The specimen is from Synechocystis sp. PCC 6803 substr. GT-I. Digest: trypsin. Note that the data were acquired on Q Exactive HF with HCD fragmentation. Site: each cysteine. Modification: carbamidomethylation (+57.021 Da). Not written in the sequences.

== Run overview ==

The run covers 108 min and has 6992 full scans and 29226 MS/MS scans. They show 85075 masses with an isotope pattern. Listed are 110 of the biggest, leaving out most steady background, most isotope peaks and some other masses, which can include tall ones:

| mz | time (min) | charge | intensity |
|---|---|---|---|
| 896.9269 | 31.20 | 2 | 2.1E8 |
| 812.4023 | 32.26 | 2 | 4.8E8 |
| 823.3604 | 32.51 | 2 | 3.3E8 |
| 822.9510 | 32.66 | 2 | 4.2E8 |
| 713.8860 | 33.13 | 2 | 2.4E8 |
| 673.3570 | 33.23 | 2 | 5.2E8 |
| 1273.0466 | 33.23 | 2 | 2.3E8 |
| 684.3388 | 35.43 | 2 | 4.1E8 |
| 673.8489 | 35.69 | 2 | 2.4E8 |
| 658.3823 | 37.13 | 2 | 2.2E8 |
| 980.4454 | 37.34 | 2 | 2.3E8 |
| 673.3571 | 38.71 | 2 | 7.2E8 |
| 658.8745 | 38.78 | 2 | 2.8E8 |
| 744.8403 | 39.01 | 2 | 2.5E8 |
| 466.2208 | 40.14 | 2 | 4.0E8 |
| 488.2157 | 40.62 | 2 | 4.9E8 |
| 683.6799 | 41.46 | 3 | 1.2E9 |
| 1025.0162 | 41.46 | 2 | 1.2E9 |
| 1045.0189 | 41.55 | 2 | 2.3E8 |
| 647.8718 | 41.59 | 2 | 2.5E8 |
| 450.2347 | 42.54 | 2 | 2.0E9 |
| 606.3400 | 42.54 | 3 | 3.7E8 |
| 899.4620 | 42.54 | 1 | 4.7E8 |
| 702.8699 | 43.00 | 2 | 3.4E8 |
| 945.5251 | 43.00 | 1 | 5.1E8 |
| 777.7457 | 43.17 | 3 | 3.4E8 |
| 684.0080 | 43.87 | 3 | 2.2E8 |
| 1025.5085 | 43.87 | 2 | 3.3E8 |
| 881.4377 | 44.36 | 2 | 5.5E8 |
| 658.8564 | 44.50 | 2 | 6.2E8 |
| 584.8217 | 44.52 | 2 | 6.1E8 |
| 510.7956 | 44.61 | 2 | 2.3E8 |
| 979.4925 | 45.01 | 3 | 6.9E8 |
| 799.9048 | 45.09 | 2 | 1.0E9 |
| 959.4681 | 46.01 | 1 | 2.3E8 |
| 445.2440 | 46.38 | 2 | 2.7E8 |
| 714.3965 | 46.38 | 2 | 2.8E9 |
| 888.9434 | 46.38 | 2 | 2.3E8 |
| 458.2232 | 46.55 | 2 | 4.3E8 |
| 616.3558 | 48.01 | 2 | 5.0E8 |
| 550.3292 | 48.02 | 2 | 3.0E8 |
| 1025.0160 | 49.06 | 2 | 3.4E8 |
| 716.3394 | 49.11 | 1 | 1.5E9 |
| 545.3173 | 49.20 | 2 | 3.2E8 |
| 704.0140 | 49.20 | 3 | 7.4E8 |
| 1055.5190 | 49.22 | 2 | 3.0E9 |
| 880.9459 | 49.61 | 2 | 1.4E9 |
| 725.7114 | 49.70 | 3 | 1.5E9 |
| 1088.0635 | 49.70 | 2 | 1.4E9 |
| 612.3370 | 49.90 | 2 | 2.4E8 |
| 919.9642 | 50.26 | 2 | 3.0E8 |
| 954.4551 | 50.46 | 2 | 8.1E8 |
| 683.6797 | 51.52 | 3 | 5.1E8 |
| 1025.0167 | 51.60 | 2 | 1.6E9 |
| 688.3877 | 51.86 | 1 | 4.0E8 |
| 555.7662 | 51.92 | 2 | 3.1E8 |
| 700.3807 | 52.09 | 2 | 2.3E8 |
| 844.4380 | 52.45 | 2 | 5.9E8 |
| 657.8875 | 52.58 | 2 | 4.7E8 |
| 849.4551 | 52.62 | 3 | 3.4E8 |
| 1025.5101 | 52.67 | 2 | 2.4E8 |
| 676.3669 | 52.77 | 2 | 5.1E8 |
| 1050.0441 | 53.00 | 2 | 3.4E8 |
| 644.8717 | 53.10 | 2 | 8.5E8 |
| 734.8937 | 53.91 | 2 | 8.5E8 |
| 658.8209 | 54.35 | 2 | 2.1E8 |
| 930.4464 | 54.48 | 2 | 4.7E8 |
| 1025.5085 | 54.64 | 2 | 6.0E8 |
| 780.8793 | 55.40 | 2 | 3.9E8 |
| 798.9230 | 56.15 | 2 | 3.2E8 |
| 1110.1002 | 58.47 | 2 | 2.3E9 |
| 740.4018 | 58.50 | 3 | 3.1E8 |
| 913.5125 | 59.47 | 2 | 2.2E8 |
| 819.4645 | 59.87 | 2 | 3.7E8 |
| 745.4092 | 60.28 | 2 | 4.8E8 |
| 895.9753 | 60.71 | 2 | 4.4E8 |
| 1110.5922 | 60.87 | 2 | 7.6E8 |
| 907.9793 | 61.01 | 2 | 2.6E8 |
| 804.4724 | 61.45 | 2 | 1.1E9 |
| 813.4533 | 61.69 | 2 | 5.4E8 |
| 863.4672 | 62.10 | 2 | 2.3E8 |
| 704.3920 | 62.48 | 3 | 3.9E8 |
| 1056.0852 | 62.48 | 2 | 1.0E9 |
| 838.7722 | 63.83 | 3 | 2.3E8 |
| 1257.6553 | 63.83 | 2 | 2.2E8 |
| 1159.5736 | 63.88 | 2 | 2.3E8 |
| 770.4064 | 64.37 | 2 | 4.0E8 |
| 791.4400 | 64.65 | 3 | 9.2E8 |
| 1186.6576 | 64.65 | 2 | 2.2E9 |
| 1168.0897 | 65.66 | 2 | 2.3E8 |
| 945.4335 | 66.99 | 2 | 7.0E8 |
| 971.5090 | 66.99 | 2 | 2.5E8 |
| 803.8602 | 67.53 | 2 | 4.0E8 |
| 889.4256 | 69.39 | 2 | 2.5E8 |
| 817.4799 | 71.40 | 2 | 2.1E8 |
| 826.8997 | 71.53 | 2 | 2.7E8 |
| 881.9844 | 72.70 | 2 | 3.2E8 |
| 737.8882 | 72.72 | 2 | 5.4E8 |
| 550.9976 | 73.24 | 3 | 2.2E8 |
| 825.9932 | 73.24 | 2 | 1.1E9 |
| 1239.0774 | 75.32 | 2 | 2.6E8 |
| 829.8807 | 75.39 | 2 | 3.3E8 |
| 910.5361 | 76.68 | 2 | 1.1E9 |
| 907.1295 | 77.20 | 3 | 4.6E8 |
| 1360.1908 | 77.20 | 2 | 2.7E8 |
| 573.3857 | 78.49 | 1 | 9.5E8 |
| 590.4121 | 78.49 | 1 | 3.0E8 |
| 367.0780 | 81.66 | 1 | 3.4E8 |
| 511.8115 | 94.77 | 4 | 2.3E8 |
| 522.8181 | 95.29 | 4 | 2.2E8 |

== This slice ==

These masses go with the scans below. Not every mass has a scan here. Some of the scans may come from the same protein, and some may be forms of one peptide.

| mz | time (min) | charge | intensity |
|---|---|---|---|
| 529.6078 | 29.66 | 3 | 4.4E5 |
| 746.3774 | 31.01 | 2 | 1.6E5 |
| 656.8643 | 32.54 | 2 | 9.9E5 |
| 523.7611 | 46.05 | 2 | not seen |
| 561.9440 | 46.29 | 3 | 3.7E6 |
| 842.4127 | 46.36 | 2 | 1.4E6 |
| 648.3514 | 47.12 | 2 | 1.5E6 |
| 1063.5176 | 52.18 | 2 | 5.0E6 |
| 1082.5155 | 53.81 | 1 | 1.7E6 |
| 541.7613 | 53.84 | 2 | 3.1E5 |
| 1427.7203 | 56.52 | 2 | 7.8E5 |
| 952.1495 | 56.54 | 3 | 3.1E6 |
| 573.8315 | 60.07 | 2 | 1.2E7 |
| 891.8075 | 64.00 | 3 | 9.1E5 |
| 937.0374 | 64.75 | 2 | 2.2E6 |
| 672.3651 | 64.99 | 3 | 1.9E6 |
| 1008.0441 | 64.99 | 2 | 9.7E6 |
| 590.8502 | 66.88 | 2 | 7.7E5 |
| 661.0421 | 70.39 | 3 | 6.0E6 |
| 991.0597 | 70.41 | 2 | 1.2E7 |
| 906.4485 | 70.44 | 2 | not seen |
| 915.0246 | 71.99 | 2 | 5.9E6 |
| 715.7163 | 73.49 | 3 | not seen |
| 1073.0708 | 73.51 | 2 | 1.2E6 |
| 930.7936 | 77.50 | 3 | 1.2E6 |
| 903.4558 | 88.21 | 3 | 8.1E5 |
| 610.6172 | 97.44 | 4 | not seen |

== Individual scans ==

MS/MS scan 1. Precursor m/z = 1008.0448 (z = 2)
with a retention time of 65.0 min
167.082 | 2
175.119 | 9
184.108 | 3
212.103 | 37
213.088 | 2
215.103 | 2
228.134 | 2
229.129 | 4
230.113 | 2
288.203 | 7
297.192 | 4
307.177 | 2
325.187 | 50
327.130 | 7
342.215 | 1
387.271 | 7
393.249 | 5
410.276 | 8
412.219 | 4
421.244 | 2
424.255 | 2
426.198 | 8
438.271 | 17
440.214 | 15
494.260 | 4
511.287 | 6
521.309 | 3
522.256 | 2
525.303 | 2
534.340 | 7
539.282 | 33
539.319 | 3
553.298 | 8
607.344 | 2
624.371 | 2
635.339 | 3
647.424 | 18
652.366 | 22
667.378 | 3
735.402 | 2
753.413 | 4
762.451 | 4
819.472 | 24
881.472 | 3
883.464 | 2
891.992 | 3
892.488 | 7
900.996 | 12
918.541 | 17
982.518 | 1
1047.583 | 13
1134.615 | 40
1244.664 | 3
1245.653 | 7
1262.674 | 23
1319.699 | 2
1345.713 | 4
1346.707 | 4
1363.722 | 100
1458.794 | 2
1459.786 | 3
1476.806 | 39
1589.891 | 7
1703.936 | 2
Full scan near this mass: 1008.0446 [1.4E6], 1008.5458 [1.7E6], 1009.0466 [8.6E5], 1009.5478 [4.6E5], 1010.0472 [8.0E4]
Top hit: VDPNLITQSEVGDLFVIR
Estimated confidence: confident
Source protein: Carbonic anhydrase (ccaA, Q54735)
Labelled peaks: y12 (1363.722) | internal PNL (325.187) | y10 (1134.615) | y13 (1476.806) | internal PN (212.103) | b5 (539.282) | y7 (819.472) | y11 (1262.674) | b6 (652.366) | y5 (647.424) | y8 (918.541) | internal PNLI (438.271) | internal DPNL (440.214) | y9 (1047.583) | y16++ (900.996) | y1 (175.119) | b4 (426.198) | y2 (288.203) | y3 (387.271) | y14 (1589.891) | y11-NH3 (1245.653) | internal DPN (327.130) | y16-NH3++ (892.488) | y4 (534.340) | a5 (511.287) | y12-NH3 (1346.707) | y12-H2O (1345.713) | b7 (753.413) | y6 (762.451) | internal PNLITQ (667.378) | y11-H2O (1244.664) | b8 (881.472) | internal PN-CO (184.108) | y13-NH3 (1459.786) | y16-H2O++ (891.992) | internal PNLIT (539.319) | b6-NH3 (635.339) | b5-NH3 (522.256) | b7-H2O (735.402) | y15 (1703.936) | internal DP (213.088) | y13-H2O (1458.794) | internal NL (228.134) | a6 (624.371) | b2 (215.103) | internal TQ (230.113)

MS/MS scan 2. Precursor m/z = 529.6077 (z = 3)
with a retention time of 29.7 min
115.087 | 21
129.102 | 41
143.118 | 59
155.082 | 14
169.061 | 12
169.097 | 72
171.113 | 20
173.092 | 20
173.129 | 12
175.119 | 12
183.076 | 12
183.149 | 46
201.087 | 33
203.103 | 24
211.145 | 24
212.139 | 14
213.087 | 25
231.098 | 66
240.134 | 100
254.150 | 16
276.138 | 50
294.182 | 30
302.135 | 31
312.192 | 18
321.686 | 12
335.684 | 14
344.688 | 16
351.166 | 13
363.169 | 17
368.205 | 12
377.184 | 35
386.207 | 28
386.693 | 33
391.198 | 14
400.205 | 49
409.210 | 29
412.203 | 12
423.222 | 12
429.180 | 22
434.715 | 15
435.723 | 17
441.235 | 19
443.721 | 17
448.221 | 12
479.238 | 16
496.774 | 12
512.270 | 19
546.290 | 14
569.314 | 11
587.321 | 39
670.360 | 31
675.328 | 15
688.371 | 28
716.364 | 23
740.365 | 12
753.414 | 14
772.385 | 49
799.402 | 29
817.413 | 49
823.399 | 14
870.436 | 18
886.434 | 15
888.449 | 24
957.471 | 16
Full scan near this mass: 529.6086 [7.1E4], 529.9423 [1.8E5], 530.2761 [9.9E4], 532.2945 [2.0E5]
Top hit: LKM(ox)EPVTPEELER
Estimated confidence: likely
Source protein: Protease (pqqE, P74305), if the peptide is right
Labelled peaks: y6 (772.385) | y10+++ (400.205) | y6++ (386.693) | b9-H2O++ (512.270) | y5 (675.328) | y4 (546.290) | y1 (175.119)

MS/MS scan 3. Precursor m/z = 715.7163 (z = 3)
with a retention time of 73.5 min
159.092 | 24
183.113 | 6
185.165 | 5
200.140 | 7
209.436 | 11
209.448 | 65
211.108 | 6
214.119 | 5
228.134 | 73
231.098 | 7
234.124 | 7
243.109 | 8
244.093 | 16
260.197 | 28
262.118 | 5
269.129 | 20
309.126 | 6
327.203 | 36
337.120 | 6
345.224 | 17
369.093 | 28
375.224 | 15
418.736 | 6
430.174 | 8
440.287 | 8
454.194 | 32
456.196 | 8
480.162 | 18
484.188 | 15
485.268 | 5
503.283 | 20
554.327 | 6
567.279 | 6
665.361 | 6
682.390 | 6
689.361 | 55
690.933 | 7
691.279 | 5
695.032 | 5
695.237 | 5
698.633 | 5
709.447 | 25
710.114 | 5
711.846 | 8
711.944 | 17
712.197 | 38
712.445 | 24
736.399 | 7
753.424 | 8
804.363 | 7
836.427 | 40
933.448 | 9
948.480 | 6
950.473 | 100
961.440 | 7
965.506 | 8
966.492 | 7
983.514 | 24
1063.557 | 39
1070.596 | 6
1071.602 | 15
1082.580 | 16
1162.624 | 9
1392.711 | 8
Top hit: INVLNQATEVINFWQDLK
Estimated confidence: confident
Source protein: Probable small ribosomal subunit protein cS23 (slr0923, Q55385)
Labelled peaks: y7 (950.473) | b2 (228.134) | y5 (689.361) | y6 (836.427) | y8 (1063.557) | b3 (327.203) | y2 (260.197) | b9 (983.514) | imm W (159.092) | y4 (503.283) | b10 (1082.580) | internal QD (244.093) | y3 (375.224) | y7-NH3 (933.448) | y9 (1162.624) | b9-H2O (965.506) | internal NQ (243.109) | internal WQD (430.174) | y11 (1392.711) | b4 (440.287) | b7 (753.424) | b9-NH3 (966.492) | a2 (200.140) | internal TE (231.098) | internal NF-CO (234.124) | b7-NH3 (736.399) | b6 (682.390) | b2-NH3 (211.108) | b5 (554.327) | b6-NH3 (665.361) | internal NF (262.118) | internal NV (214.119) | y4-H2O (485.268)

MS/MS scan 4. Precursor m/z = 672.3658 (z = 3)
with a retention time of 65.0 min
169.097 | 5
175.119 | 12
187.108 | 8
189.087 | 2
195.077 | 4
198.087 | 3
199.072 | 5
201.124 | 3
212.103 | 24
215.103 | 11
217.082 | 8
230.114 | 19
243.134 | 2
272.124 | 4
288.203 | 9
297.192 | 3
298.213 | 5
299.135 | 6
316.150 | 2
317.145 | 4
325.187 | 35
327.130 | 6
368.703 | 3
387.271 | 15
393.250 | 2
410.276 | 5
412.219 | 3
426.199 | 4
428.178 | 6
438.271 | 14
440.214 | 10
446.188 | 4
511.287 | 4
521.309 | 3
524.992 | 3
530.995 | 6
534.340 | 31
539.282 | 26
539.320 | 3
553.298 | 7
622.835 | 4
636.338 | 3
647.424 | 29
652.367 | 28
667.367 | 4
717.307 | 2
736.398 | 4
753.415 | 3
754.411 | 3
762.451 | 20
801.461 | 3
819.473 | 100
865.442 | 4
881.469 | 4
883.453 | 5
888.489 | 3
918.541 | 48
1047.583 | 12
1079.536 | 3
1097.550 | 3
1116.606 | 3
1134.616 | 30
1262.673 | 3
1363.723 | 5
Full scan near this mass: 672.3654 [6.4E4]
The same neutral mass as scan 1, at another charge and at about the same time. Shared peaks include scan 1's y5, y6, y7, y8, y9, y10, y11 and y12.
Top hit: VDPNLITQSEVGDLFVIR
Estimated confidence: confident
Source protein: Carbonic anhydrase (ccaA, Q54735)
Labelled peaks: y7 (819.473) | y8 (918.541) | internal PNL (325.187) | y4 (534.340) | y10 (1134.616) | y5 (647.424) | b6 (652.367) | b5 (539.282) | internal PN (212.103) | y6 (762.451) | internal TQ (230.114) | y3 (387.271) | internal PNLI (438.271) | y9 (1047.583) | y1 (175.119) | b2 (215.103) | internal DPNL (440.214) | y2 (288.203) | a2 (187.108) | internal SE (217.082) | internal DPN (327.130) | internal TQS-H2O (299.135) | y12 (1363.723) | internal SE-H2O (199.072) | internal TQSE (446.188) | internal VGD (272.124) | internal TQS (317.145) | y11-H2O++ (622.835) | b4 (426.199) | a5 (511.287) | b8 (881.469) | y7-H2O (801.461) | y10-H2O (1116.606) | b10 (1097.550) | b7 (753.415) | b10-H2O (1079.536) | internal PNLIT (539.320) | y11 (1262.673) | internal SE-CO (189.087) | internal SEV (316.150)

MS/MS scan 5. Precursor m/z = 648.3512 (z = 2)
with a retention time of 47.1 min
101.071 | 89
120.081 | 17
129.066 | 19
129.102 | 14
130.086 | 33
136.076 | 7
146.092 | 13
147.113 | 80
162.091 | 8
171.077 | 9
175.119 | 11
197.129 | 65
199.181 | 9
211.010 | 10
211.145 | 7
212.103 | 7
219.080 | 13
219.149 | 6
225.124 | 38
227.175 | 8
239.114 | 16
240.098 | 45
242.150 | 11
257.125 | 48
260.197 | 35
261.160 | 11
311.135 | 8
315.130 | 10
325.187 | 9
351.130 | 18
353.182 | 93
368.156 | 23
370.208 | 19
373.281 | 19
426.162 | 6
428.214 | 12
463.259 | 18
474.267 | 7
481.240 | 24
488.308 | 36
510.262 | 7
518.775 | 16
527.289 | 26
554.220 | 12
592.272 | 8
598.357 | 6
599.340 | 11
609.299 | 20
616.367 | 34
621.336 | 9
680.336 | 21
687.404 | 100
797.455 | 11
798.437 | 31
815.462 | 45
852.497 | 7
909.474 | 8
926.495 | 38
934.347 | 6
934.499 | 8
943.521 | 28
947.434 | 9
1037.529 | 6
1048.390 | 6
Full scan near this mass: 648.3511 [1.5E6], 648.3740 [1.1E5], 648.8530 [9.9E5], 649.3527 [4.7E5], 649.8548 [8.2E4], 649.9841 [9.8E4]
Top hit: (pyro)-QIQQQAQDLIK
Estimated confidence: confident
Source protein: Protease (pqqE, P74305)
Labelled peaks: y6 (687.404) | b3 (353.182) | imm Q (101.071) | y1 (147.113) | a2 (197.129) | internal QQ (257.125) | y7 (815.462) | y8-NH3 (926.495) | b2 (225.124) | y4 (488.308) | y2 (260.197) | y5 (616.367) | y1-NH3 (130.086) | y7-NH3 (798.437) | y8 (943.521) | y9-H2O++ (527.289) | b4 (481.240) | b6 (680.336) | b5 (609.299) | y3 (373.281) | internal IQQ (370.208) | y8-H2O++ (463.259) | y1-H2O (129.102) | internal AQDL (428.214) | y5-NH3 (599.340) | internal IQ (242.150) | y7-H2O (797.455) | internal AQD (315.130) | internal LI-CO (199.181) | a3 (325.187) | internal LI (227.175) | b5-NH3 (592.272) | y5-H2O (598.357)

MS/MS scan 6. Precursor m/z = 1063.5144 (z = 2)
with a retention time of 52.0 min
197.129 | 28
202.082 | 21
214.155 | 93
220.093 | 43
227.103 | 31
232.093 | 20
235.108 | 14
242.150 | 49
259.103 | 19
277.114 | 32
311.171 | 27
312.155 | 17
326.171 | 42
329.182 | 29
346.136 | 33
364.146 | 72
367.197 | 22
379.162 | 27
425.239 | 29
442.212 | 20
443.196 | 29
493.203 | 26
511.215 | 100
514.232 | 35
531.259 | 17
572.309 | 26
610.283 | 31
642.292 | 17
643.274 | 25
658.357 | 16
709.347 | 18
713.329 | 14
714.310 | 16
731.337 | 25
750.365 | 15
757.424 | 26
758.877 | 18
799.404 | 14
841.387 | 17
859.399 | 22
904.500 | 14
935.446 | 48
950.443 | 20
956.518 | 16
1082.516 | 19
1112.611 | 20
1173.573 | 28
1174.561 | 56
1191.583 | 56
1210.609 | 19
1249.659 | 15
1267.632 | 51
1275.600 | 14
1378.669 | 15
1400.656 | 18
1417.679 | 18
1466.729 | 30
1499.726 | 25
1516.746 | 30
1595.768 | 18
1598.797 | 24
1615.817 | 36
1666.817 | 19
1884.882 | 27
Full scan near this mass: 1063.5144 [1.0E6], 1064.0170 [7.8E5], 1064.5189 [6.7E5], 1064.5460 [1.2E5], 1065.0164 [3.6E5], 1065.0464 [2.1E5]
Top hit: QISMAEAQGKFPEVVFSGSN
Estimated confidence: confident
Source protein: Probable small ribosomal subunit protein cS23 (slr0923, Q55385)
Labelled peaks: y5 (511.215) | a2 (214.155) | y4 (364.146) | b11 (1191.583) | b11-NH3 (1174.561) | y12 (1267.632) | b2 (242.150) | y9 (935.446) | y2 (220.093) | internal PEV (326.171) | b15 (1615.817) | b5-NH3 (514.232) | y4-H2O (346.136) | y3 (277.114) | internal PE (227.103) | y6 (610.283) | y14 (1466.729) | b14 (1516.746) | internal PEVV (425.239) | b4-NH3 (443.196) | b3 (329.182) | b11-H2O (1173.573) | y18 (1884.882) | b3-H2O (311.171) | internal FSGS (379.162) | internal PEVVF (572.309) | y5-H2O (493.203) | b7 (731.337) | b6-NH3 (643.274) | b14-NH3 (1499.726) | b15-NH3 (1598.797) | b8 (859.399) | y2-H2O (202.082) | internal SGS (232.093) | b4-H2O (442.212) | y3-H2O (259.103) | y11 (1210.609) | y16 (1666.817) | y10 (1082.516) | y7 (709.347) | b14++ (758.877) | y15 (1595.768) | b13-NH3 (1400.656) | b13 (1417.679) | b3-NH3 (312.155) | b6-H2O (642.292) | b5 (531.259) | b8-H2O (841.387) | b7-NH3 (714.310) | y13-NH3 (1378.669) | b14-NH3++ (750.365) | b15-H2O++ (799.404) | internal FS (235.108) | b7-H2O (713.329)

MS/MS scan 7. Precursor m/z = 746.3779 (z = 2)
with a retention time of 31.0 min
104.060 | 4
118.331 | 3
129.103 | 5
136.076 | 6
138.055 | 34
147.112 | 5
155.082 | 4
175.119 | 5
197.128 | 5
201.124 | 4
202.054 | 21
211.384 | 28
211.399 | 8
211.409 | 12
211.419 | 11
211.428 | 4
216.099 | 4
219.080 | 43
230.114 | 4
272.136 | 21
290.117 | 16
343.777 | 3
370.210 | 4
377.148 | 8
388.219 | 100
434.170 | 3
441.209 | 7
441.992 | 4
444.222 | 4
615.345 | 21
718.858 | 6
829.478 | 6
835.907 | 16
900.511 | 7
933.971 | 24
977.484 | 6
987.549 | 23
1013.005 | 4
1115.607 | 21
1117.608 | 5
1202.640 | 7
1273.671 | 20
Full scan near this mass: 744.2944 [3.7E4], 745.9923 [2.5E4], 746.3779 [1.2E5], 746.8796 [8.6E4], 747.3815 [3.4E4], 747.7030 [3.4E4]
Top hit: AM(ox)ASGASATIGGIPGSK
Estimated confidence: confident
Source protein: Serine/threonine-protein kinase D (spkD, P54735)
Labelled peaks: y4 (388.219) | b2 (219.080) | y11 (987.549) | y13 (1115.607) | y7 (615.345) | y15 (1273.671) | b3 (290.117) | b4 (377.148) | y14 (1202.640) | b6-CH4SO (441.209) | y10 (900.511) | y9 (829.478) | y1 (147.112) | y1-H2O (129.103) | b2-CH4SO (155.082) | internal ASA (230.114) | y4-H2O (370.210) | internal ASG (216.099) | b5 (434.170)

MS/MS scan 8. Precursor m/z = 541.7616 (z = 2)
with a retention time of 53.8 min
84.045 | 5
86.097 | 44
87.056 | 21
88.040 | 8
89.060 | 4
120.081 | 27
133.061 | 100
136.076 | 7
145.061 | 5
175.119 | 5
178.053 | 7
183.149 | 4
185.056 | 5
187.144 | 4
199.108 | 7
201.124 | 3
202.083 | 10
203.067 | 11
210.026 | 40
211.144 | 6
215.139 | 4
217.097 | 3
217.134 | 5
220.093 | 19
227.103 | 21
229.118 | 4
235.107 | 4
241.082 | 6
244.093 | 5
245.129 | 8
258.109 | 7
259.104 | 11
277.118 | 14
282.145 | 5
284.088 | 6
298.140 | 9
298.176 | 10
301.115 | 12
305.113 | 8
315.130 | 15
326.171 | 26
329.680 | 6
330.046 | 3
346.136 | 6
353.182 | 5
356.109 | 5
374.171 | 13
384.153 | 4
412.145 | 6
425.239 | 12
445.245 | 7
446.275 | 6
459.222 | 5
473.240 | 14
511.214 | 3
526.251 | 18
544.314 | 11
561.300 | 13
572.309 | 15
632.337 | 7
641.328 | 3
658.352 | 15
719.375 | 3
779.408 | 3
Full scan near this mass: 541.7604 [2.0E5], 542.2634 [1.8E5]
Against scan 6, the neutral mass is about 1043.51 Da lighter. Shared peaks include scan 6's y2, y3 and y5. Shifted by that mass: that scan's b13 to 374.171 (b3 here), b14 to 473.240 (b4 here), b15 to 572.309 (b5 here).
Top hit: FPEVVFSGSN
Estimated confidence: confident
Source protein: Probable small ribosomal subunit protein cS23 (slr0923, Q55385)
Labelled peaks: y1 (133.061) | imm F (120.081) | internal PEV (326.171) | imm N (87.056) | y2 (220.093) | b5 (572.309) | b4 (473.240) | y3 (277.118) | b3 (374.171) | internal PEVV (425.239) | y2-NH3 (203.067) | a5 (544.314) | y3-H2O (259.104) | y2-H2O (202.083) | b2 (245.129) | a4 (445.245) | y4-H2O (346.136) | a2 (217.134) | imm E-H2O (84.045) | y5 (511.214) | b6 (719.375)

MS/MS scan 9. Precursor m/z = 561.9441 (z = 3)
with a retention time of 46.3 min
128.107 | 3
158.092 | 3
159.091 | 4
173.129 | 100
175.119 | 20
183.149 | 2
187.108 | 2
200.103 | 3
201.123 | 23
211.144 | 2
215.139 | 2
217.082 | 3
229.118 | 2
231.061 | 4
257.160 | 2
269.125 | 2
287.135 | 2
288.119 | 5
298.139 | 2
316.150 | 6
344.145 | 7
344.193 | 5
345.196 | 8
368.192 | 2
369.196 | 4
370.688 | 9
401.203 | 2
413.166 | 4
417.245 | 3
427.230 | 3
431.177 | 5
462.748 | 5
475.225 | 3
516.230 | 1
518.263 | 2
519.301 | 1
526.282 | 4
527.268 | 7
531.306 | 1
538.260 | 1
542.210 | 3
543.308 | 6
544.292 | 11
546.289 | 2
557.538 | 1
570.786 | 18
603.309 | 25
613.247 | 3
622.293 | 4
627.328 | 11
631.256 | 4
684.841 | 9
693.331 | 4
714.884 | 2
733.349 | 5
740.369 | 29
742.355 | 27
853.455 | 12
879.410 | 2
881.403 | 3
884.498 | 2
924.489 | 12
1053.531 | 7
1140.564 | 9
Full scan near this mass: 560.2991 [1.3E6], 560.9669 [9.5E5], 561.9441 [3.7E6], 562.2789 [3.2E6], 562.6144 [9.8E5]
Top hit: SLDDLSEALHGEIER
Estimated confidence: confident
Source protein: Protease (pqqE, P74305)
Labelled peaks: a2 (173.129) | y6 (740.369) | y13++ (742.355) | y5 (603.309) | b2 (201.123) | y1 (175.119) | y10++ (570.786) | y8 (924.489) | y7 (853.455) | y11++ (627.328) | y6++ (370.688) | y12++ (684.841) | y10 (1140.564) | y9++ (527.268) | internal LDD (344.145) | y9 (1053.531) | b3 (316.150) | y13-H2O++ (733.349) | internal SEA (288.119) | b4 (431.177) | y8++ (462.748) | internal DD (231.061) | b4-H2O (413.166) | y3 (417.245) | internal SE (217.082) | y1-NH3 (158.092) | y7++ (427.230) | y2-NH3 (287.135) | internal LD (229.118) | y4 (546.289) | y9-H2O++ (518.263) | internal LSEA (401.203) | b3-H2O (298.139)
Probably co-isolated: ELWAFGENR, 2+, precursor 561.27. Ions: y4 (475.225) | y5 (622.293) | y6 (693.331) | y7 (879.410)

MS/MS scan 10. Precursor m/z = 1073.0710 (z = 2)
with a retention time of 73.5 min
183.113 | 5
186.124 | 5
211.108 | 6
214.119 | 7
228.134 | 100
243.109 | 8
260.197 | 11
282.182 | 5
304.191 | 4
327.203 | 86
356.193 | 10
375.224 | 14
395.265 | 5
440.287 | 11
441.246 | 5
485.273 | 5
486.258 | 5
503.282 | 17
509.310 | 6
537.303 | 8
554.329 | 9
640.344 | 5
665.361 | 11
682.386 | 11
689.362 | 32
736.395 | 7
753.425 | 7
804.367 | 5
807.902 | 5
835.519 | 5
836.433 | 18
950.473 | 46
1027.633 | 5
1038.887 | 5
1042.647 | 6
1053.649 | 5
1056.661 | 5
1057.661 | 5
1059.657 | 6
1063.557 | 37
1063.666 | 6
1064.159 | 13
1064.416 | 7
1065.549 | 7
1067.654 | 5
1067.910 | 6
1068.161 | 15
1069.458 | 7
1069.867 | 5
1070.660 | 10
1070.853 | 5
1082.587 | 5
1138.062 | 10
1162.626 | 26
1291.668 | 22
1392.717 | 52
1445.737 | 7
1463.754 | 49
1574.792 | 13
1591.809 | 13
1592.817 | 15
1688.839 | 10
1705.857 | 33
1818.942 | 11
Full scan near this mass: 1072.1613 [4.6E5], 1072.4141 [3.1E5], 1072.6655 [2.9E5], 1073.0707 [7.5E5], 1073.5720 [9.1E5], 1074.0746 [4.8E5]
Same neutral mass as scan 3, in a different charge state and at about the same time. The peaks in common include that scan's y3, y4, y5, y6, y7, y8, y9 and y11.
Top hit: INVLNQATEVINFWQDLK
Estimated confidence: confident
Source protein: Probable small ribosomal subunit protein cS23 (slr0923, Q55385)
Labelled peaks: b2 (228.134) | b3 (327.203) | y11 (1392.717) | y12 (1463.754) | y7 (950.473) | y8 (1063.557) | y14 (1705.857) | y5 (689.362) | y9 (1162.626) | y10 (1291.668) | y6 (836.433) | y4 (503.282) | y13 iso1 (1592.817) | y3 (375.224) | y13-NH3 (1574.792) | y13 (1591.809) | y2 (260.197) | b6-NH3 (665.361) | y15 (1818.942) | b4 (440.287) | b6 (682.386) | internal LNQ (356.193) | y14-NH3 (1688.839) | b5 (554.329) | internal NQ (243.109) | b5-NH3 (537.303) | b7-NH3 (736.395) | b7 (753.425) | b10-NH3 (1065.549) | y12-H2O (1445.737) | internal NV (214.119) | b2-NH3 (211.108) | internal NVLN (441.246) | b10 (1082.587) | y4-NH3 (486.258) | y4-H2O (485.273) | internal NV-CO (186.124)

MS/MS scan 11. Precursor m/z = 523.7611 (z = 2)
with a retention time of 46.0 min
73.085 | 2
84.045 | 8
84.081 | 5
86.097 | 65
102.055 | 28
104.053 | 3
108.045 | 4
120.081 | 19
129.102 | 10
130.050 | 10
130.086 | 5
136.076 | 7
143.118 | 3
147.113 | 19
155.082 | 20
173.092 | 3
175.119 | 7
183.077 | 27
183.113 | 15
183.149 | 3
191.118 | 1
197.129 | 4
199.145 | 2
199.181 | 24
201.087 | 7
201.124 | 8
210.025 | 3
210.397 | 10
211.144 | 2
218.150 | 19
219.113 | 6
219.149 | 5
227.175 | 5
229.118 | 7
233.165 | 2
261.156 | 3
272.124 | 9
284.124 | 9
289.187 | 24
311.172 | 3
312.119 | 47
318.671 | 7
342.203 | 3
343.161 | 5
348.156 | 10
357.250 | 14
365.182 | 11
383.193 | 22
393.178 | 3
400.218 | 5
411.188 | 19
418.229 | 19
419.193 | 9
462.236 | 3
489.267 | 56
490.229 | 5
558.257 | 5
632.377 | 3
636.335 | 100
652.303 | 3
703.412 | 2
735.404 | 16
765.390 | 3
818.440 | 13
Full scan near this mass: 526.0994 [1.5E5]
Top hit: (pyro)-QAEVFAEAAK
Estimated confidence: confident
Source protein: Signal recognition particle receptor FtsY (ftsY, P73930)
Labelled peaks: y6 (636.335) | y5 (489.267) | b3 (312.119) | imm E (102.055) | b2 (183.077) | y3 (289.187) | a4 (383.193) | a2 (155.082) | y1 (147.113) | b4 (411.188) | y2 (218.150) | imm F (120.081) | y4 (418.229) | y7 (735.404) | internal FAE (348.156) | y1-H2O (129.102) | internal AEA (272.124) | a3 (284.124) | internal FAEA (419.193) | y2-NH3 (201.124) | a1 (84.045) | internal AE (201.087) | internal EV (229.118) | y6++ (318.671) | internal FA (219.113) | b5 (558.257) | internal AEAA (343.161) | y1-NH3 (130.086) | imm K-NH3 (84.081) | y4-H2O (400.218) | b4-H2O (393.178) | internal AE-CO (173.092) | internal FA-CO (191.118)

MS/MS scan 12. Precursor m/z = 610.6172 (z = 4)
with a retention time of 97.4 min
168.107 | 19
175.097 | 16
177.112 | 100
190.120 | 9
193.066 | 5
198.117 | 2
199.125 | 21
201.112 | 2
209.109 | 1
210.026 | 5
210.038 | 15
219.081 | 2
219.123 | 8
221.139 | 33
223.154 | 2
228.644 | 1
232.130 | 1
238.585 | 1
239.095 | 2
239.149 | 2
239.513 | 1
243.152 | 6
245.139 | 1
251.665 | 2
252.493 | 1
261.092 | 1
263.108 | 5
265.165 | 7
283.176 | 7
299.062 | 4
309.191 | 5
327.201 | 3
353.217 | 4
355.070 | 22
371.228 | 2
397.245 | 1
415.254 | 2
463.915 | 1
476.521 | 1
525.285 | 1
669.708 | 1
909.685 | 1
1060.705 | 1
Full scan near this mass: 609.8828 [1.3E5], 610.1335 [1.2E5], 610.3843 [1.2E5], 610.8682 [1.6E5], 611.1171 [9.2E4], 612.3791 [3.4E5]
Top hit: not identified

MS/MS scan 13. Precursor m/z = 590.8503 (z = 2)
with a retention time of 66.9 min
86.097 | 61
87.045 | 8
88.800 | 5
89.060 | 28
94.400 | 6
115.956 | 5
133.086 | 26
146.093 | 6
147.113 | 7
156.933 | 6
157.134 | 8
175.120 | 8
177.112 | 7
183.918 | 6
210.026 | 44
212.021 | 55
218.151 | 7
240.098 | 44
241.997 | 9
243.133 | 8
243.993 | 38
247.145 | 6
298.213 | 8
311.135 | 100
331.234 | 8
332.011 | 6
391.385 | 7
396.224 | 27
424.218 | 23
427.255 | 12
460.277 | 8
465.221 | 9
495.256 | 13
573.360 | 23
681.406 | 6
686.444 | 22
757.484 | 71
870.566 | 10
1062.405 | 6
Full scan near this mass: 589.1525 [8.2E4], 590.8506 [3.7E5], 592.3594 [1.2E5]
Top hit: (pyro)-QQAIAILELAK
Estimated confidence: confident
Source protein: Ssl8008 protein (ssl8008, Q6ZE84)
Labelled peaks: b3 (311.135) | y7 (757.484) | imm L/I (86.097) | b2 (240.098) | a4 (396.224) | b4 (424.218) | y5 (573.360) | y6 (686.444) | b5 (495.256) | internal AILE (427.255) | y8 (870.566) | internal IAI (298.213) | y4 (460.277) | internal LE (243.133) | y3 (331.234) | y2 (218.151) | y1 (147.113)

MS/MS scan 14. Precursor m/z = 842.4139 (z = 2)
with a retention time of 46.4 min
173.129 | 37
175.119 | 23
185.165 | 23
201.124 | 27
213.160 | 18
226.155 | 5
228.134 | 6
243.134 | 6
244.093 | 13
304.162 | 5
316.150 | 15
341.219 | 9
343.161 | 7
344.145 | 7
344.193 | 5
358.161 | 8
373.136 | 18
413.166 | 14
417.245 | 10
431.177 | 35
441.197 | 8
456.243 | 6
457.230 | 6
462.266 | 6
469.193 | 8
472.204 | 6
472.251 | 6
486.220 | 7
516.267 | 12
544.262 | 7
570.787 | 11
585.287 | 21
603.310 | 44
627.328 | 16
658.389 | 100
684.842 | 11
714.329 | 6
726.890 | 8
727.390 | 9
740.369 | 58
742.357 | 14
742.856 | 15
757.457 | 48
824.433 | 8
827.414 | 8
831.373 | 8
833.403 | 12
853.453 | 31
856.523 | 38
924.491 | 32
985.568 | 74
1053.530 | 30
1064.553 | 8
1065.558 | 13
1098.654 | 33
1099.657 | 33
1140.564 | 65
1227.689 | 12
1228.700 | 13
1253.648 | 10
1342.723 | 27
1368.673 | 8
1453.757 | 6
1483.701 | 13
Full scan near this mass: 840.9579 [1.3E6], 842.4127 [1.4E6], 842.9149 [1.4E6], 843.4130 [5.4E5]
The same neutral mass as scan 9, in a different charge state and at about the same time. Recurring here: that scan's y7, y8, y9, y10, y10++, y11++, y12++ and y13++.
Top hit: SLDDLSEALHGEIER
Estimated confidence: confident
Source protein: Protease (pqqE, P74305)
Labelled peaks: y10 (1140.564) | y6 (740.369) | y5 (603.310) | a2 (173.129) | b4 (431.177) | y8 (924.491) | y7 (853.453) | y9 (1053.530) | b2 (201.124) | y1 (175.119) | y11++ (627.328) | y13++ iso1 (742.856) | b3 (316.150) | b4-H2O (413.166) | y13++ (742.357) | y13 (1483.701) | a5 (516.267) | parent-H2O++ (833.403) | y12++ (684.842) | y10++ (570.787) | y11 (1253.648) | y3 (417.245) | b8 (831.373) | y12 (1368.673) | internal LDD (344.145) | b5 (544.262) | internal EI (243.134) | internal LDDL (457.230) | y2 (304.162)

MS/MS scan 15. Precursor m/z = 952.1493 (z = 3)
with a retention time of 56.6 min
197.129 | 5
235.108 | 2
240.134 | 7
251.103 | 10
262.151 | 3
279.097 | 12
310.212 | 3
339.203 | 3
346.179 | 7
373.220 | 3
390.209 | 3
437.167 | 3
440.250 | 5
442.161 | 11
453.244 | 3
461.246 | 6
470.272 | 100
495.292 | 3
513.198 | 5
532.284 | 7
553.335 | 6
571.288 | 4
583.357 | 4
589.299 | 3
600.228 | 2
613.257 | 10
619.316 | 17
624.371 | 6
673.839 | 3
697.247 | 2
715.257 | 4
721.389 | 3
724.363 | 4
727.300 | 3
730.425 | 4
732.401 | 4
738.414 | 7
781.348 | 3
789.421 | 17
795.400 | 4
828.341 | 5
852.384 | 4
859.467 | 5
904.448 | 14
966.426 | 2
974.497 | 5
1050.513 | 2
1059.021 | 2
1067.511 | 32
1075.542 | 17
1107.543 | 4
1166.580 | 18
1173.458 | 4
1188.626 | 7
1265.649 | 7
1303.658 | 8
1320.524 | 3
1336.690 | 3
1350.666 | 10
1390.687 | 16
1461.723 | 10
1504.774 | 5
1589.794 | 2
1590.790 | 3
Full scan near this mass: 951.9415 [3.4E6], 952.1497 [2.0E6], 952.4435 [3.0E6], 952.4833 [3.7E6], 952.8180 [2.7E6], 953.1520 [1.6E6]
Top hit: SGVPVIANPGQNTDPAAVVYDGISAAQSR
Estimated confidence: confident
Source protein: Signal recognition particle receptor FtsY (ftsY, P73930)
Labelled peaks: y10 (1067.511) | y11 (1166.580) | y8 (789.421) | y6 (619.316) | y14-NH3 (1390.687) | y9 (904.448) | b14 (1350.666) | internal PGQNTD (613.257) | internal PAA (240.134) | y12 (1265.649) | b8 (738.414) | y5 (532.284) | b6 (553.335) | b7 (624.371) | y4 (461.246) | b5 (440.250) | y15 (1504.774) | y7 (732.401) | internal PVIAN (495.292) | internal PAAV (339.203) | internal PVI (310.212) | y13 (1336.690) | y2 (262.151) | y3 (390.209) | b17 iso1 (1590.790) | b8-NH3 (721.389) | y21++ (1059.021) | b17 (1589.794)
Probably co-isolated: DYYASDITDEFIPPTR, 2+, precursor 951.94. Ions: b2 (279.097) | y3 (373.220) | b3 (442.161) | y4 (470.272) | b4 (513.198) | y5 (583.357) | b5 (600.228) | b6 (715.257) | y6 (730.425) | b7 (828.341) | y7 (859.467) | y8 (974.497) | y9 (1075.542) | b10 (1173.458) | y10 (1188.626) | y11 (1303.658) | b11 (1320.524) | y13 (1461.723)

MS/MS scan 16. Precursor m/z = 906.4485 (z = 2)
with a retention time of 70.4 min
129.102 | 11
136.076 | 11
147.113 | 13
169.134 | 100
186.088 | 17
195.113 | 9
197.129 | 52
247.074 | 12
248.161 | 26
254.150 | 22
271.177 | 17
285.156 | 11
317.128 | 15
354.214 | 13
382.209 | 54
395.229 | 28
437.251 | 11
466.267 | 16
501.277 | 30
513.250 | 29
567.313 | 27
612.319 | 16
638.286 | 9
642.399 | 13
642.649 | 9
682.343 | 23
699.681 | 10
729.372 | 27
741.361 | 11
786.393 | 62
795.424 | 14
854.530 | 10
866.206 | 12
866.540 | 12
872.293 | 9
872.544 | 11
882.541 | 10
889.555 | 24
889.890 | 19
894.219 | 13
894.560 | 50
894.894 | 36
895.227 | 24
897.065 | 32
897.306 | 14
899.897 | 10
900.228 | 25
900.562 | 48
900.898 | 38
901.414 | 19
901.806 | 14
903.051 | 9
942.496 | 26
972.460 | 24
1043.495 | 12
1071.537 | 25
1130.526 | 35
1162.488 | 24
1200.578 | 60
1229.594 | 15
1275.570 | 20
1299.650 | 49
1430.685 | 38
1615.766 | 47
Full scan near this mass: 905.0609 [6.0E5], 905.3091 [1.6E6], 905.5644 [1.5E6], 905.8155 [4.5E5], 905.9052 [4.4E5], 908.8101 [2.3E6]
Top hit: PVGQMVEEFLDTAFTK
Estimated confidence: confident
Source protein: Protease (pqqE, P74305)
Labelled peaks: a2 (169.134) | y10 (1200.578) | b4 (382.209) | b2 (197.129) | y11 (1299.650) | y14 (1615.766) | y12 (1430.685) | b5 (513.250) | y3 (395.229) | y5 (567.313) | y2 (248.161) | y8 (942.496) | y9 (1071.537) | y6 (682.343) | b3 (254.150) | internal GQ (186.088) | y4 (466.267) | b6 (612.319) | internal GQM (317.128) | y7 (795.424) | y1 (147.113) | a4 (354.214) | y1-H2O (129.102) | internal VGQ (285.156) | b7 (741.361)

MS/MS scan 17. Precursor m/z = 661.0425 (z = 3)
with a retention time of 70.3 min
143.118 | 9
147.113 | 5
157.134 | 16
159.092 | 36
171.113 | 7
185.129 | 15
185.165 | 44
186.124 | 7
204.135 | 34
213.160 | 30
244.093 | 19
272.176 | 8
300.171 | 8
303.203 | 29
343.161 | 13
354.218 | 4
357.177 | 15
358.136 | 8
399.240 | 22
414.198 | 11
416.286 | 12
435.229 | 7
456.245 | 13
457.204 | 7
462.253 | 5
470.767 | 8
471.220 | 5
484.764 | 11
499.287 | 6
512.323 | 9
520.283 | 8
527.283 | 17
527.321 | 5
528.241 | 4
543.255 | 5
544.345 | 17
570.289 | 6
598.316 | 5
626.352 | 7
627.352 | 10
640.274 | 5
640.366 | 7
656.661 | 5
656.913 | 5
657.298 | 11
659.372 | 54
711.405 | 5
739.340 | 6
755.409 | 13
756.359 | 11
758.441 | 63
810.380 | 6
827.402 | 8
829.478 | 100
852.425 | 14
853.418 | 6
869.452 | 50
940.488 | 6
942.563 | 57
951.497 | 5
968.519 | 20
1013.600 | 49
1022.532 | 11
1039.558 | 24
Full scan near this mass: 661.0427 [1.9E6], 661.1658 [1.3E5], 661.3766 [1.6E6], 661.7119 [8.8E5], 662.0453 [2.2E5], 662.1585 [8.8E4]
Top hit: VLWLDQNVAIAVDQIVGK
Estimated confidence: confident
Source protein: Probable small ribosomal subunit protein cS23 (slr0923, Q55385)
Labelled peaks: y8 (829.478) | y7 (758.441) | y9 (942.563) | y6 (659.372) | b7 (869.452) | y10 (1013.600) | a2 (185.165) | imm W (159.092) | y2 (204.135) | b2 (213.160) | y3 (303.203) | b9 (1039.558) | b3 (399.240) | b8 (968.519) | internal DQ (244.093) | y5 (544.345) | internal AI-CO (157.134) | internal AI (185.129) | internal LDQ (357.177) | b7-NH3 (852.425) | internal VDQI (456.245) | b6 (755.409) | internal VDQ (343.161) | y4 (416.286) | internal AVDQ (414.198) | b9-NH3 (1022.532) | b5 (627.352) | internal VA-CO (143.118) | b4 (512.323) | internal LW (300.171) | internal LW-CO (272.176) | internal DQN (358.136) | y2-H2O (186.124) | internal DQNV (457.204) | internal VA (171.113) | y5-NH3 (527.321) | b8-NH3 (951.497) | y1 (147.113) | internal WLDQ (543.255) | internal LDQN (471.220)

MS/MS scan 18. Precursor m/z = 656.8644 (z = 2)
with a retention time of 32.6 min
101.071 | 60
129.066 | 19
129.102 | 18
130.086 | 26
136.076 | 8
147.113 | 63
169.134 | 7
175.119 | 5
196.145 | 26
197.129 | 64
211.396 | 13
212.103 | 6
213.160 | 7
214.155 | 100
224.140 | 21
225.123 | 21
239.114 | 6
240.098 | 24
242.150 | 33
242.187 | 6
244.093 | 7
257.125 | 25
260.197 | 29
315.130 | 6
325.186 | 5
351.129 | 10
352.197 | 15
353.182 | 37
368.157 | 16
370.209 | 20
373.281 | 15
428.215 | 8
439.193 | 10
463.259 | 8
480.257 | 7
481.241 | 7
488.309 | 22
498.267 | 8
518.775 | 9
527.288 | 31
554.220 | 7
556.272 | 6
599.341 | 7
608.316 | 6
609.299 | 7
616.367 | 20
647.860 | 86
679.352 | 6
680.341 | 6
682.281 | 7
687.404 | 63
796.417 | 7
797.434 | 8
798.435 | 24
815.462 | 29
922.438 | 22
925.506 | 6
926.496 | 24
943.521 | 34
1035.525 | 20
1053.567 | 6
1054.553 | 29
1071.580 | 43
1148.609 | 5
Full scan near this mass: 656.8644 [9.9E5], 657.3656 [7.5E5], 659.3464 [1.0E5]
Against scan 5, this peptide measures about 17.03 Da heavier. Recurring here: scan 5's y1, y2, y3, y4, y5, y6, y7 and y8. Moved by the same mass: scan 5's b2 to 242.150, b3 to 370.209, b4 to 498.267.
Top hit: QIQQQAQDLIK
Estimated confidence: confident
Source protein: Protease (pqqE, P74305)
Labelled peaks: a2 (214.155) | parent-H2O++ (647.860) | y6 (687.404) | y1 (147.113) | a1 (101.071) | y9 (1071.580) | b3-NH3 (353.182) | y8 (943.521) | b2 (242.150) | y9-H2O++ (527.288) | y7 (815.462) | y9-NH3 (1054.553) | y2 (260.197) | y1-NH3 (130.086) | internal QQ (257.125) | y7-NH3 (798.435) | y8-NH3 (926.496) | b8-H2O (922.438) | y4 (488.309) | b2-H2O (224.140) | b2-NH3 (225.123) | y5 (616.367) | b3 (370.209) | b9-H2O (1035.525) | y1-H2O (129.102) | b3-H2O (352.197) | y3 (373.281) | b4 (498.267) | internal AQDL (428.215) | y8-H2O++ (463.259) | b4-H2O (480.257) | b5-NH3 (609.299) | b4-NH3 (481.241) | internal QD (244.093) | y5-NH3 (599.341) | internal AQD (315.130) | b5-H2O (608.316) | b6-NH3 (680.341) | y9-H2O (1053.567) | b6-H2O (679.352) | y8-H2O (925.506) | y2-H2O (242.187) | b10-H2O (1148.609)

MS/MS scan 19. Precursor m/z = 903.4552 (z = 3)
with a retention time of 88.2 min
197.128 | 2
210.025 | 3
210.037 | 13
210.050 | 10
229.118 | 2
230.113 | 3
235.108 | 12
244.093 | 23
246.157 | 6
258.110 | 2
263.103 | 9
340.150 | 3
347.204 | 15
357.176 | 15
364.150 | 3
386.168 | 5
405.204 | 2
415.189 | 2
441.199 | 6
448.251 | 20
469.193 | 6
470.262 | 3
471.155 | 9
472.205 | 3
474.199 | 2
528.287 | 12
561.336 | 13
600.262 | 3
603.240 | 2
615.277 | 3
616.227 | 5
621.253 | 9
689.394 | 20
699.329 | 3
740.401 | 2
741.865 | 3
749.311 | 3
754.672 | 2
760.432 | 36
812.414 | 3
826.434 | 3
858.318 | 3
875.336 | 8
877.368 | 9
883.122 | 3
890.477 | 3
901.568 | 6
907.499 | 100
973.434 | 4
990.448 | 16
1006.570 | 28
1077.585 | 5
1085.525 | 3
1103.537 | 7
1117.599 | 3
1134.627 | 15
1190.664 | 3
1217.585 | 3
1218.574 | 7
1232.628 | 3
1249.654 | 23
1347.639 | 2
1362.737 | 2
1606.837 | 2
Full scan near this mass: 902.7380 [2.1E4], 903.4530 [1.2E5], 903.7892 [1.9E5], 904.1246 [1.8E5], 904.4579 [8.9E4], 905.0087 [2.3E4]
Top hit: DFTQEQQLLDQLDQVFAQITTAR
Estimated confidence: confident
Source protein: Protease (pqqE, P74305)
Labelled peaks: y8 (907.499) | y7 (760.432) | y9 (1006.570) | internal DQ (244.093) | y11 (1249.654) | y4 (448.251) | y6 (689.394) | b8 (990.448) | y10 (1134.627) | y3 (347.204) | internal LDQ (357.176) | y5 (561.336) | a2 (235.108) | b5 (621.253) | b2 (263.103) | b7 (877.368) | b9 (1103.537) | b10 (1218.574) | y2 (246.157) | internal QEQ (386.168) | b8-NH3 (973.434) | internal TQ (230.113) | y8-NH3 (890.477) | internal DQLD (472.205) | b6 (749.311) | y10-NH3 (1117.599) | b9-H2O (1085.525) | internal QLLD (470.262) | y11-NH3 (1232.628) | b3 (364.150) | internal LD (229.118) | b4-H2O (474.199) | b5-H2O (603.240) | y12 (1362.737) | internal QE (258.110)

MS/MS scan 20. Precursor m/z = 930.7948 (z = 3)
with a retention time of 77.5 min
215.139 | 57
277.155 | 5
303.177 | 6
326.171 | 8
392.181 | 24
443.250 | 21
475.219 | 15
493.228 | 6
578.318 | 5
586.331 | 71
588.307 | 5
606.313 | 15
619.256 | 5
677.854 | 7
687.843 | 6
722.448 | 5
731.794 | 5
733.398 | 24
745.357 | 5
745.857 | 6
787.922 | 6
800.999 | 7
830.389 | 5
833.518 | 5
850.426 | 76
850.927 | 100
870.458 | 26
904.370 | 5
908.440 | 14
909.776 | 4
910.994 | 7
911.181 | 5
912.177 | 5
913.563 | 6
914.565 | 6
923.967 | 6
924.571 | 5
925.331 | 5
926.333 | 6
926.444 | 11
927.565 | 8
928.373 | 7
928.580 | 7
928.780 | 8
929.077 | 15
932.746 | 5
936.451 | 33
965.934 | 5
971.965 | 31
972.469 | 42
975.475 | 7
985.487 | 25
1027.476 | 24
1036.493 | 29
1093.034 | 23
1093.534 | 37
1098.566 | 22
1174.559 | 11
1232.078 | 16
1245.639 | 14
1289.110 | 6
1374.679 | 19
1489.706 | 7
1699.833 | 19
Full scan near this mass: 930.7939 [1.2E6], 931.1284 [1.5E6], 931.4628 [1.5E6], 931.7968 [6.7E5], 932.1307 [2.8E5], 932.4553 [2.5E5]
Top hit: TLLDYLEAGDPLDEFLDHFPSVQR
Estimated confidence: confident
Source protein: Ssl8008 protein (ssl8008, Q6ZE84)
Labelled peaks: y14++ iso1 (850.927) | y14++ (850.426) | y5 (586.331) | b2 (215.139) | y17++ iso1 (972.469) | y19++ iso1 (1093.534) | y16++ (936.451) | y17++ (971.965) | y18++ (1036.493) | y7 (870.458) | y8 (985.487) | y6 (733.398) | y18-H2O++ (1027.476) | internal LDY (392.181) | y19++ (1093.034) | y9 (1098.566) | b4 (443.250) | y11 (1374.679) | y14 (1699.833) | y21++ (1232.078) | b5 (606.313) | y10 (1245.639) | y20++ (1174.559) | internal DPL (326.171) | y12 (1489.706) | y2 (303.177) | y11++ (687.843) | y12++ iso1 (745.857) | y12++ (745.357) | a5 (578.318) | b5-H2O (588.307) | internal YL (277.155)

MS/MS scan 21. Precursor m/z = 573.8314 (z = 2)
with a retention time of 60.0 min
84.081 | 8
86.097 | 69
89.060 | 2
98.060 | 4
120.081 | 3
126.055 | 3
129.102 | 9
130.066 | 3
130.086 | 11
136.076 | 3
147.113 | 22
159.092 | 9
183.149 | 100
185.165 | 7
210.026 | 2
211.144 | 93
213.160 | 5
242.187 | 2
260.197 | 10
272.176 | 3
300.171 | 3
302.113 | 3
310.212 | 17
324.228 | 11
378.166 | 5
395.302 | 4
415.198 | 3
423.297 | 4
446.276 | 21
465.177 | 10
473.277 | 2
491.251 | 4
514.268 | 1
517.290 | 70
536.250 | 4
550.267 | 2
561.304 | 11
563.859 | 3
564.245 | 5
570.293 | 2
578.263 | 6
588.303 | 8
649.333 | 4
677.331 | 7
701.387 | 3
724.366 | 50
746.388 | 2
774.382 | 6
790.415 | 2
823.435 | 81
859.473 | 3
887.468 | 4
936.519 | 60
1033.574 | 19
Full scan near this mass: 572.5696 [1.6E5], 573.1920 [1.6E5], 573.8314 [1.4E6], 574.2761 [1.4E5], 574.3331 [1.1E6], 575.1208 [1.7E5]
Top hit: LPLVYDWLK
Estimated confidence: confident
Source protein: Carbonic anhydrase (ccaA, Q54735)
Labelled peaks: a2 (183.149) | b2 (211.144) | y6 (823.435) | y8++ (517.290) | imm L/I (86.097) | y7 (936.519) | y5 (724.366) | y1 (147.113) | y3 (446.276) | y8 (1033.574) | internal PLV (310.212) | y4 (561.304) | b3 (324.228) | y1-NH3 (130.086) | internal YDW (465.177) | y2 (260.197) | y1-H2O (129.102) | imm W (159.092) | internal PLVYD (588.303) | imm K-NH3 (84.081) | internal LV-CO (185.165) | internal YDWL (578.263) | internal PLVYDW (774.382) | internal VYD (378.166) | internal LV (213.160) | internal VYDW (564.245) | b4 (423.297) | a4 (395.302) | internal LVYD (491.251) | b7 (887.468) | imm Y (136.076) | internal WL (300.171) | b6 (701.387) | internal DW (302.113) | internal WL-CO (272.176) | internal DWL (415.198) | a7 (859.473) | internal PLVY (473.277) | y2-H2O (242.187)

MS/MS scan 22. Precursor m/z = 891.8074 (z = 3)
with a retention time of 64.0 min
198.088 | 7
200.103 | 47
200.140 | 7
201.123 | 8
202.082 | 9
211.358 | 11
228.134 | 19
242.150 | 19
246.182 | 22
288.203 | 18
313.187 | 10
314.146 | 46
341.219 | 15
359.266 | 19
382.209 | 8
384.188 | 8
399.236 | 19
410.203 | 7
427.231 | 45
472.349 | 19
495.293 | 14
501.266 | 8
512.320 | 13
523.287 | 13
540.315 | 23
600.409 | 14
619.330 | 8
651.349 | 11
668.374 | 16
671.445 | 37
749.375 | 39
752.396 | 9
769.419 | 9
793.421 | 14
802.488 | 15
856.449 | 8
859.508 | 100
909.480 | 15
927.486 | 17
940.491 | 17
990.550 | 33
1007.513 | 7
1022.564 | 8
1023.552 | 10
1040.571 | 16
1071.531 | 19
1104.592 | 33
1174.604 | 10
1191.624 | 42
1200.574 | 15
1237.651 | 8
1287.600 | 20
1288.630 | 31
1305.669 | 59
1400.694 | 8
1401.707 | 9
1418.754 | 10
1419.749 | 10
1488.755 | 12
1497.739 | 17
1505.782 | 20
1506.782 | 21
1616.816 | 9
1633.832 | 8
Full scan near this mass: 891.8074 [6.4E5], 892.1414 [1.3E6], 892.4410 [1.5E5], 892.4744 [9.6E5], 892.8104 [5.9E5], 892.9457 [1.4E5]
Top hit: AQNLLQTSALQSLNSNMGMAQLLVK
Estimated confidence: confident
Source protein: Protease (pqqE, P74305)
Labelled peaks: y8 (859.508) | y12 (1305.669) | b2 (200.103) | b3 (314.146) | b4 (427.231) | y11 (1191.624) | y6 (671.445) | y10 (1104.592) | y9 (990.550) | y12-NH3 (1288.630) | b5 (540.315) | y2 (246.182) | y14 iso1 (1506.782) | y14 (1505.782) | y3 (359.266) | y4 (472.349) | a4 (399.236) | internal NL (228.134) | internal LQ (242.150) | b9 (927.486) | b10 (1040.571) | b6 (668.374) | internal NLL (341.219) | y17++ (909.480) | y7 (802.488) | y5 (600.409) | b5-NH3 (523.287) | a5 (512.320) | y14-NH3 (1488.755) | b6-NH3 (651.349) | y13 iso1 (1419.749) | y13 (1418.754) | y11-NH3 (1174.604) | b10-NH3 (1023.552) | internal ALQ (313.187) | b7 (769.419) | internal NS (202.082) | b7-NH3 (752.396) | y15-NH3 (1616.816) | b10-H2O (1022.564) | y15 (1633.832) | internal SL (201.123) | y23++ (1237.651) | b8 (856.449) | internal NL-CO (200.140) | b4-NH3 (410.203)

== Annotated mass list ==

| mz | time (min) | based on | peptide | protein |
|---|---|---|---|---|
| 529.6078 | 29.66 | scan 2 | LKM(ox)EPVTPEELER (uncertain) | pqqE, if the peptide is right |
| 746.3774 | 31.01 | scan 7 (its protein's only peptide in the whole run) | AM(ox)ASGASATIGGIPGSK | spkD (rests on one peptide) |
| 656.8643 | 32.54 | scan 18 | QIQQQAQDLIK | pqqE |
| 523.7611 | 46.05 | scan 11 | (pyro)-QAEVFAEAAK | ftsY |
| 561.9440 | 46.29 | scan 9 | SLDDLSEALHGEIER | pqqE |
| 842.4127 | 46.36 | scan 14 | SLDDLSEALHGEIER | pqqE |
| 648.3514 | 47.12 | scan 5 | (pyro)-QIQQQAQDLIK | pqqE |
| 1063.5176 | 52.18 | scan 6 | QISMAEAQGKFPEVVFSGSN | slr0923 |
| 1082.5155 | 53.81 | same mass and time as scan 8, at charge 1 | FPEVVFSGSN | slr0923 |
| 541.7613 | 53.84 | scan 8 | FPEVVFSGSN | slr0923 |
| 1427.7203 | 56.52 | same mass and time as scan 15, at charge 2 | SGVPVIANPGQNTDPAAVVYDGISAAQSR | ftsY |
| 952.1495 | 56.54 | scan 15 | SGVPVIANPGQNTDPAAVVYDGISAAQSR | ftsY |
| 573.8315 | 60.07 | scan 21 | LPLVYDWLK | ccaA |
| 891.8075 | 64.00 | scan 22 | AQNLLQTSALQSLNSNMGMAQLLVK | pqqE |
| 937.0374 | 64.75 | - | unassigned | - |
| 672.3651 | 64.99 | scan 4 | VDPNLITQSEVGDLFVIR | ccaA |
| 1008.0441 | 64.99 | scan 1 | VDPNLITQSEVGDLFVIR | ccaA |
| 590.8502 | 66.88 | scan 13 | (pyro)-QQAIAILELAK | Ssl8008 protein (Q6ZE84) |
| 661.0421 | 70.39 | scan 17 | VLWLDQNVAIAVDQIVGK | slr0923 |
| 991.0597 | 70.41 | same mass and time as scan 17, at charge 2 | VLWLDQNVAIAVDQIVGK | slr0923 |
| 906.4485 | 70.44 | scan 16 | PVGQMVEEFLDTAFTK | pqqE |
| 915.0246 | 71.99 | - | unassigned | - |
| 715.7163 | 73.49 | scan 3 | INVLNQATEVINFWQDLK | slr0923 |
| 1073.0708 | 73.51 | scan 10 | INVLNQATEVINFWQDLK | slr0923 |
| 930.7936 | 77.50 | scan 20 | TLLDYLEAGDPLDEFLDHFPSVQR | Ssl8008 protein (Q6ZE84) |
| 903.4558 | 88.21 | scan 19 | DFTQEQQLLDQLDQVFAQITTAR | pqqE |
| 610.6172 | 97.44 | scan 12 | unassigned | - |

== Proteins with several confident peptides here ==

- Scans 1, 4 and 21: 2 peptides of Carbonic anhydrase (ccaA, Q54735). These scans cover residues 44-61 and 117-125 of its 274 residues.
- Scans 3, 6, 8, 10 and 17: 4 peptides of Probable small ribosomal subunit protein cS23 (slr0923, Q55385). These scans cover residues 18-35, 71-88 and 93-112 of its 112 residues.
- Scans 5, 9, 14, 16, 18, 19 and 22: 5 peptides of Protease (pqqE, P74305). These scans cover residues 120-142, 159-169, 243-258, 421-435 and 449-473 of its 524 residues. Scan 2 may belong here too.
- Scans 11 and 15: 2 peptides of Signal recognition particle receptor FtsY (ftsY, P73930). These scans cover residues 355-383 and 439-448 of its 504 residues.
- Scans 13 and 20: 2 peptides of Ssl8008 protein (ssl8008, Q6ZE84). These scans cover residues 30-64 of its 74 residues.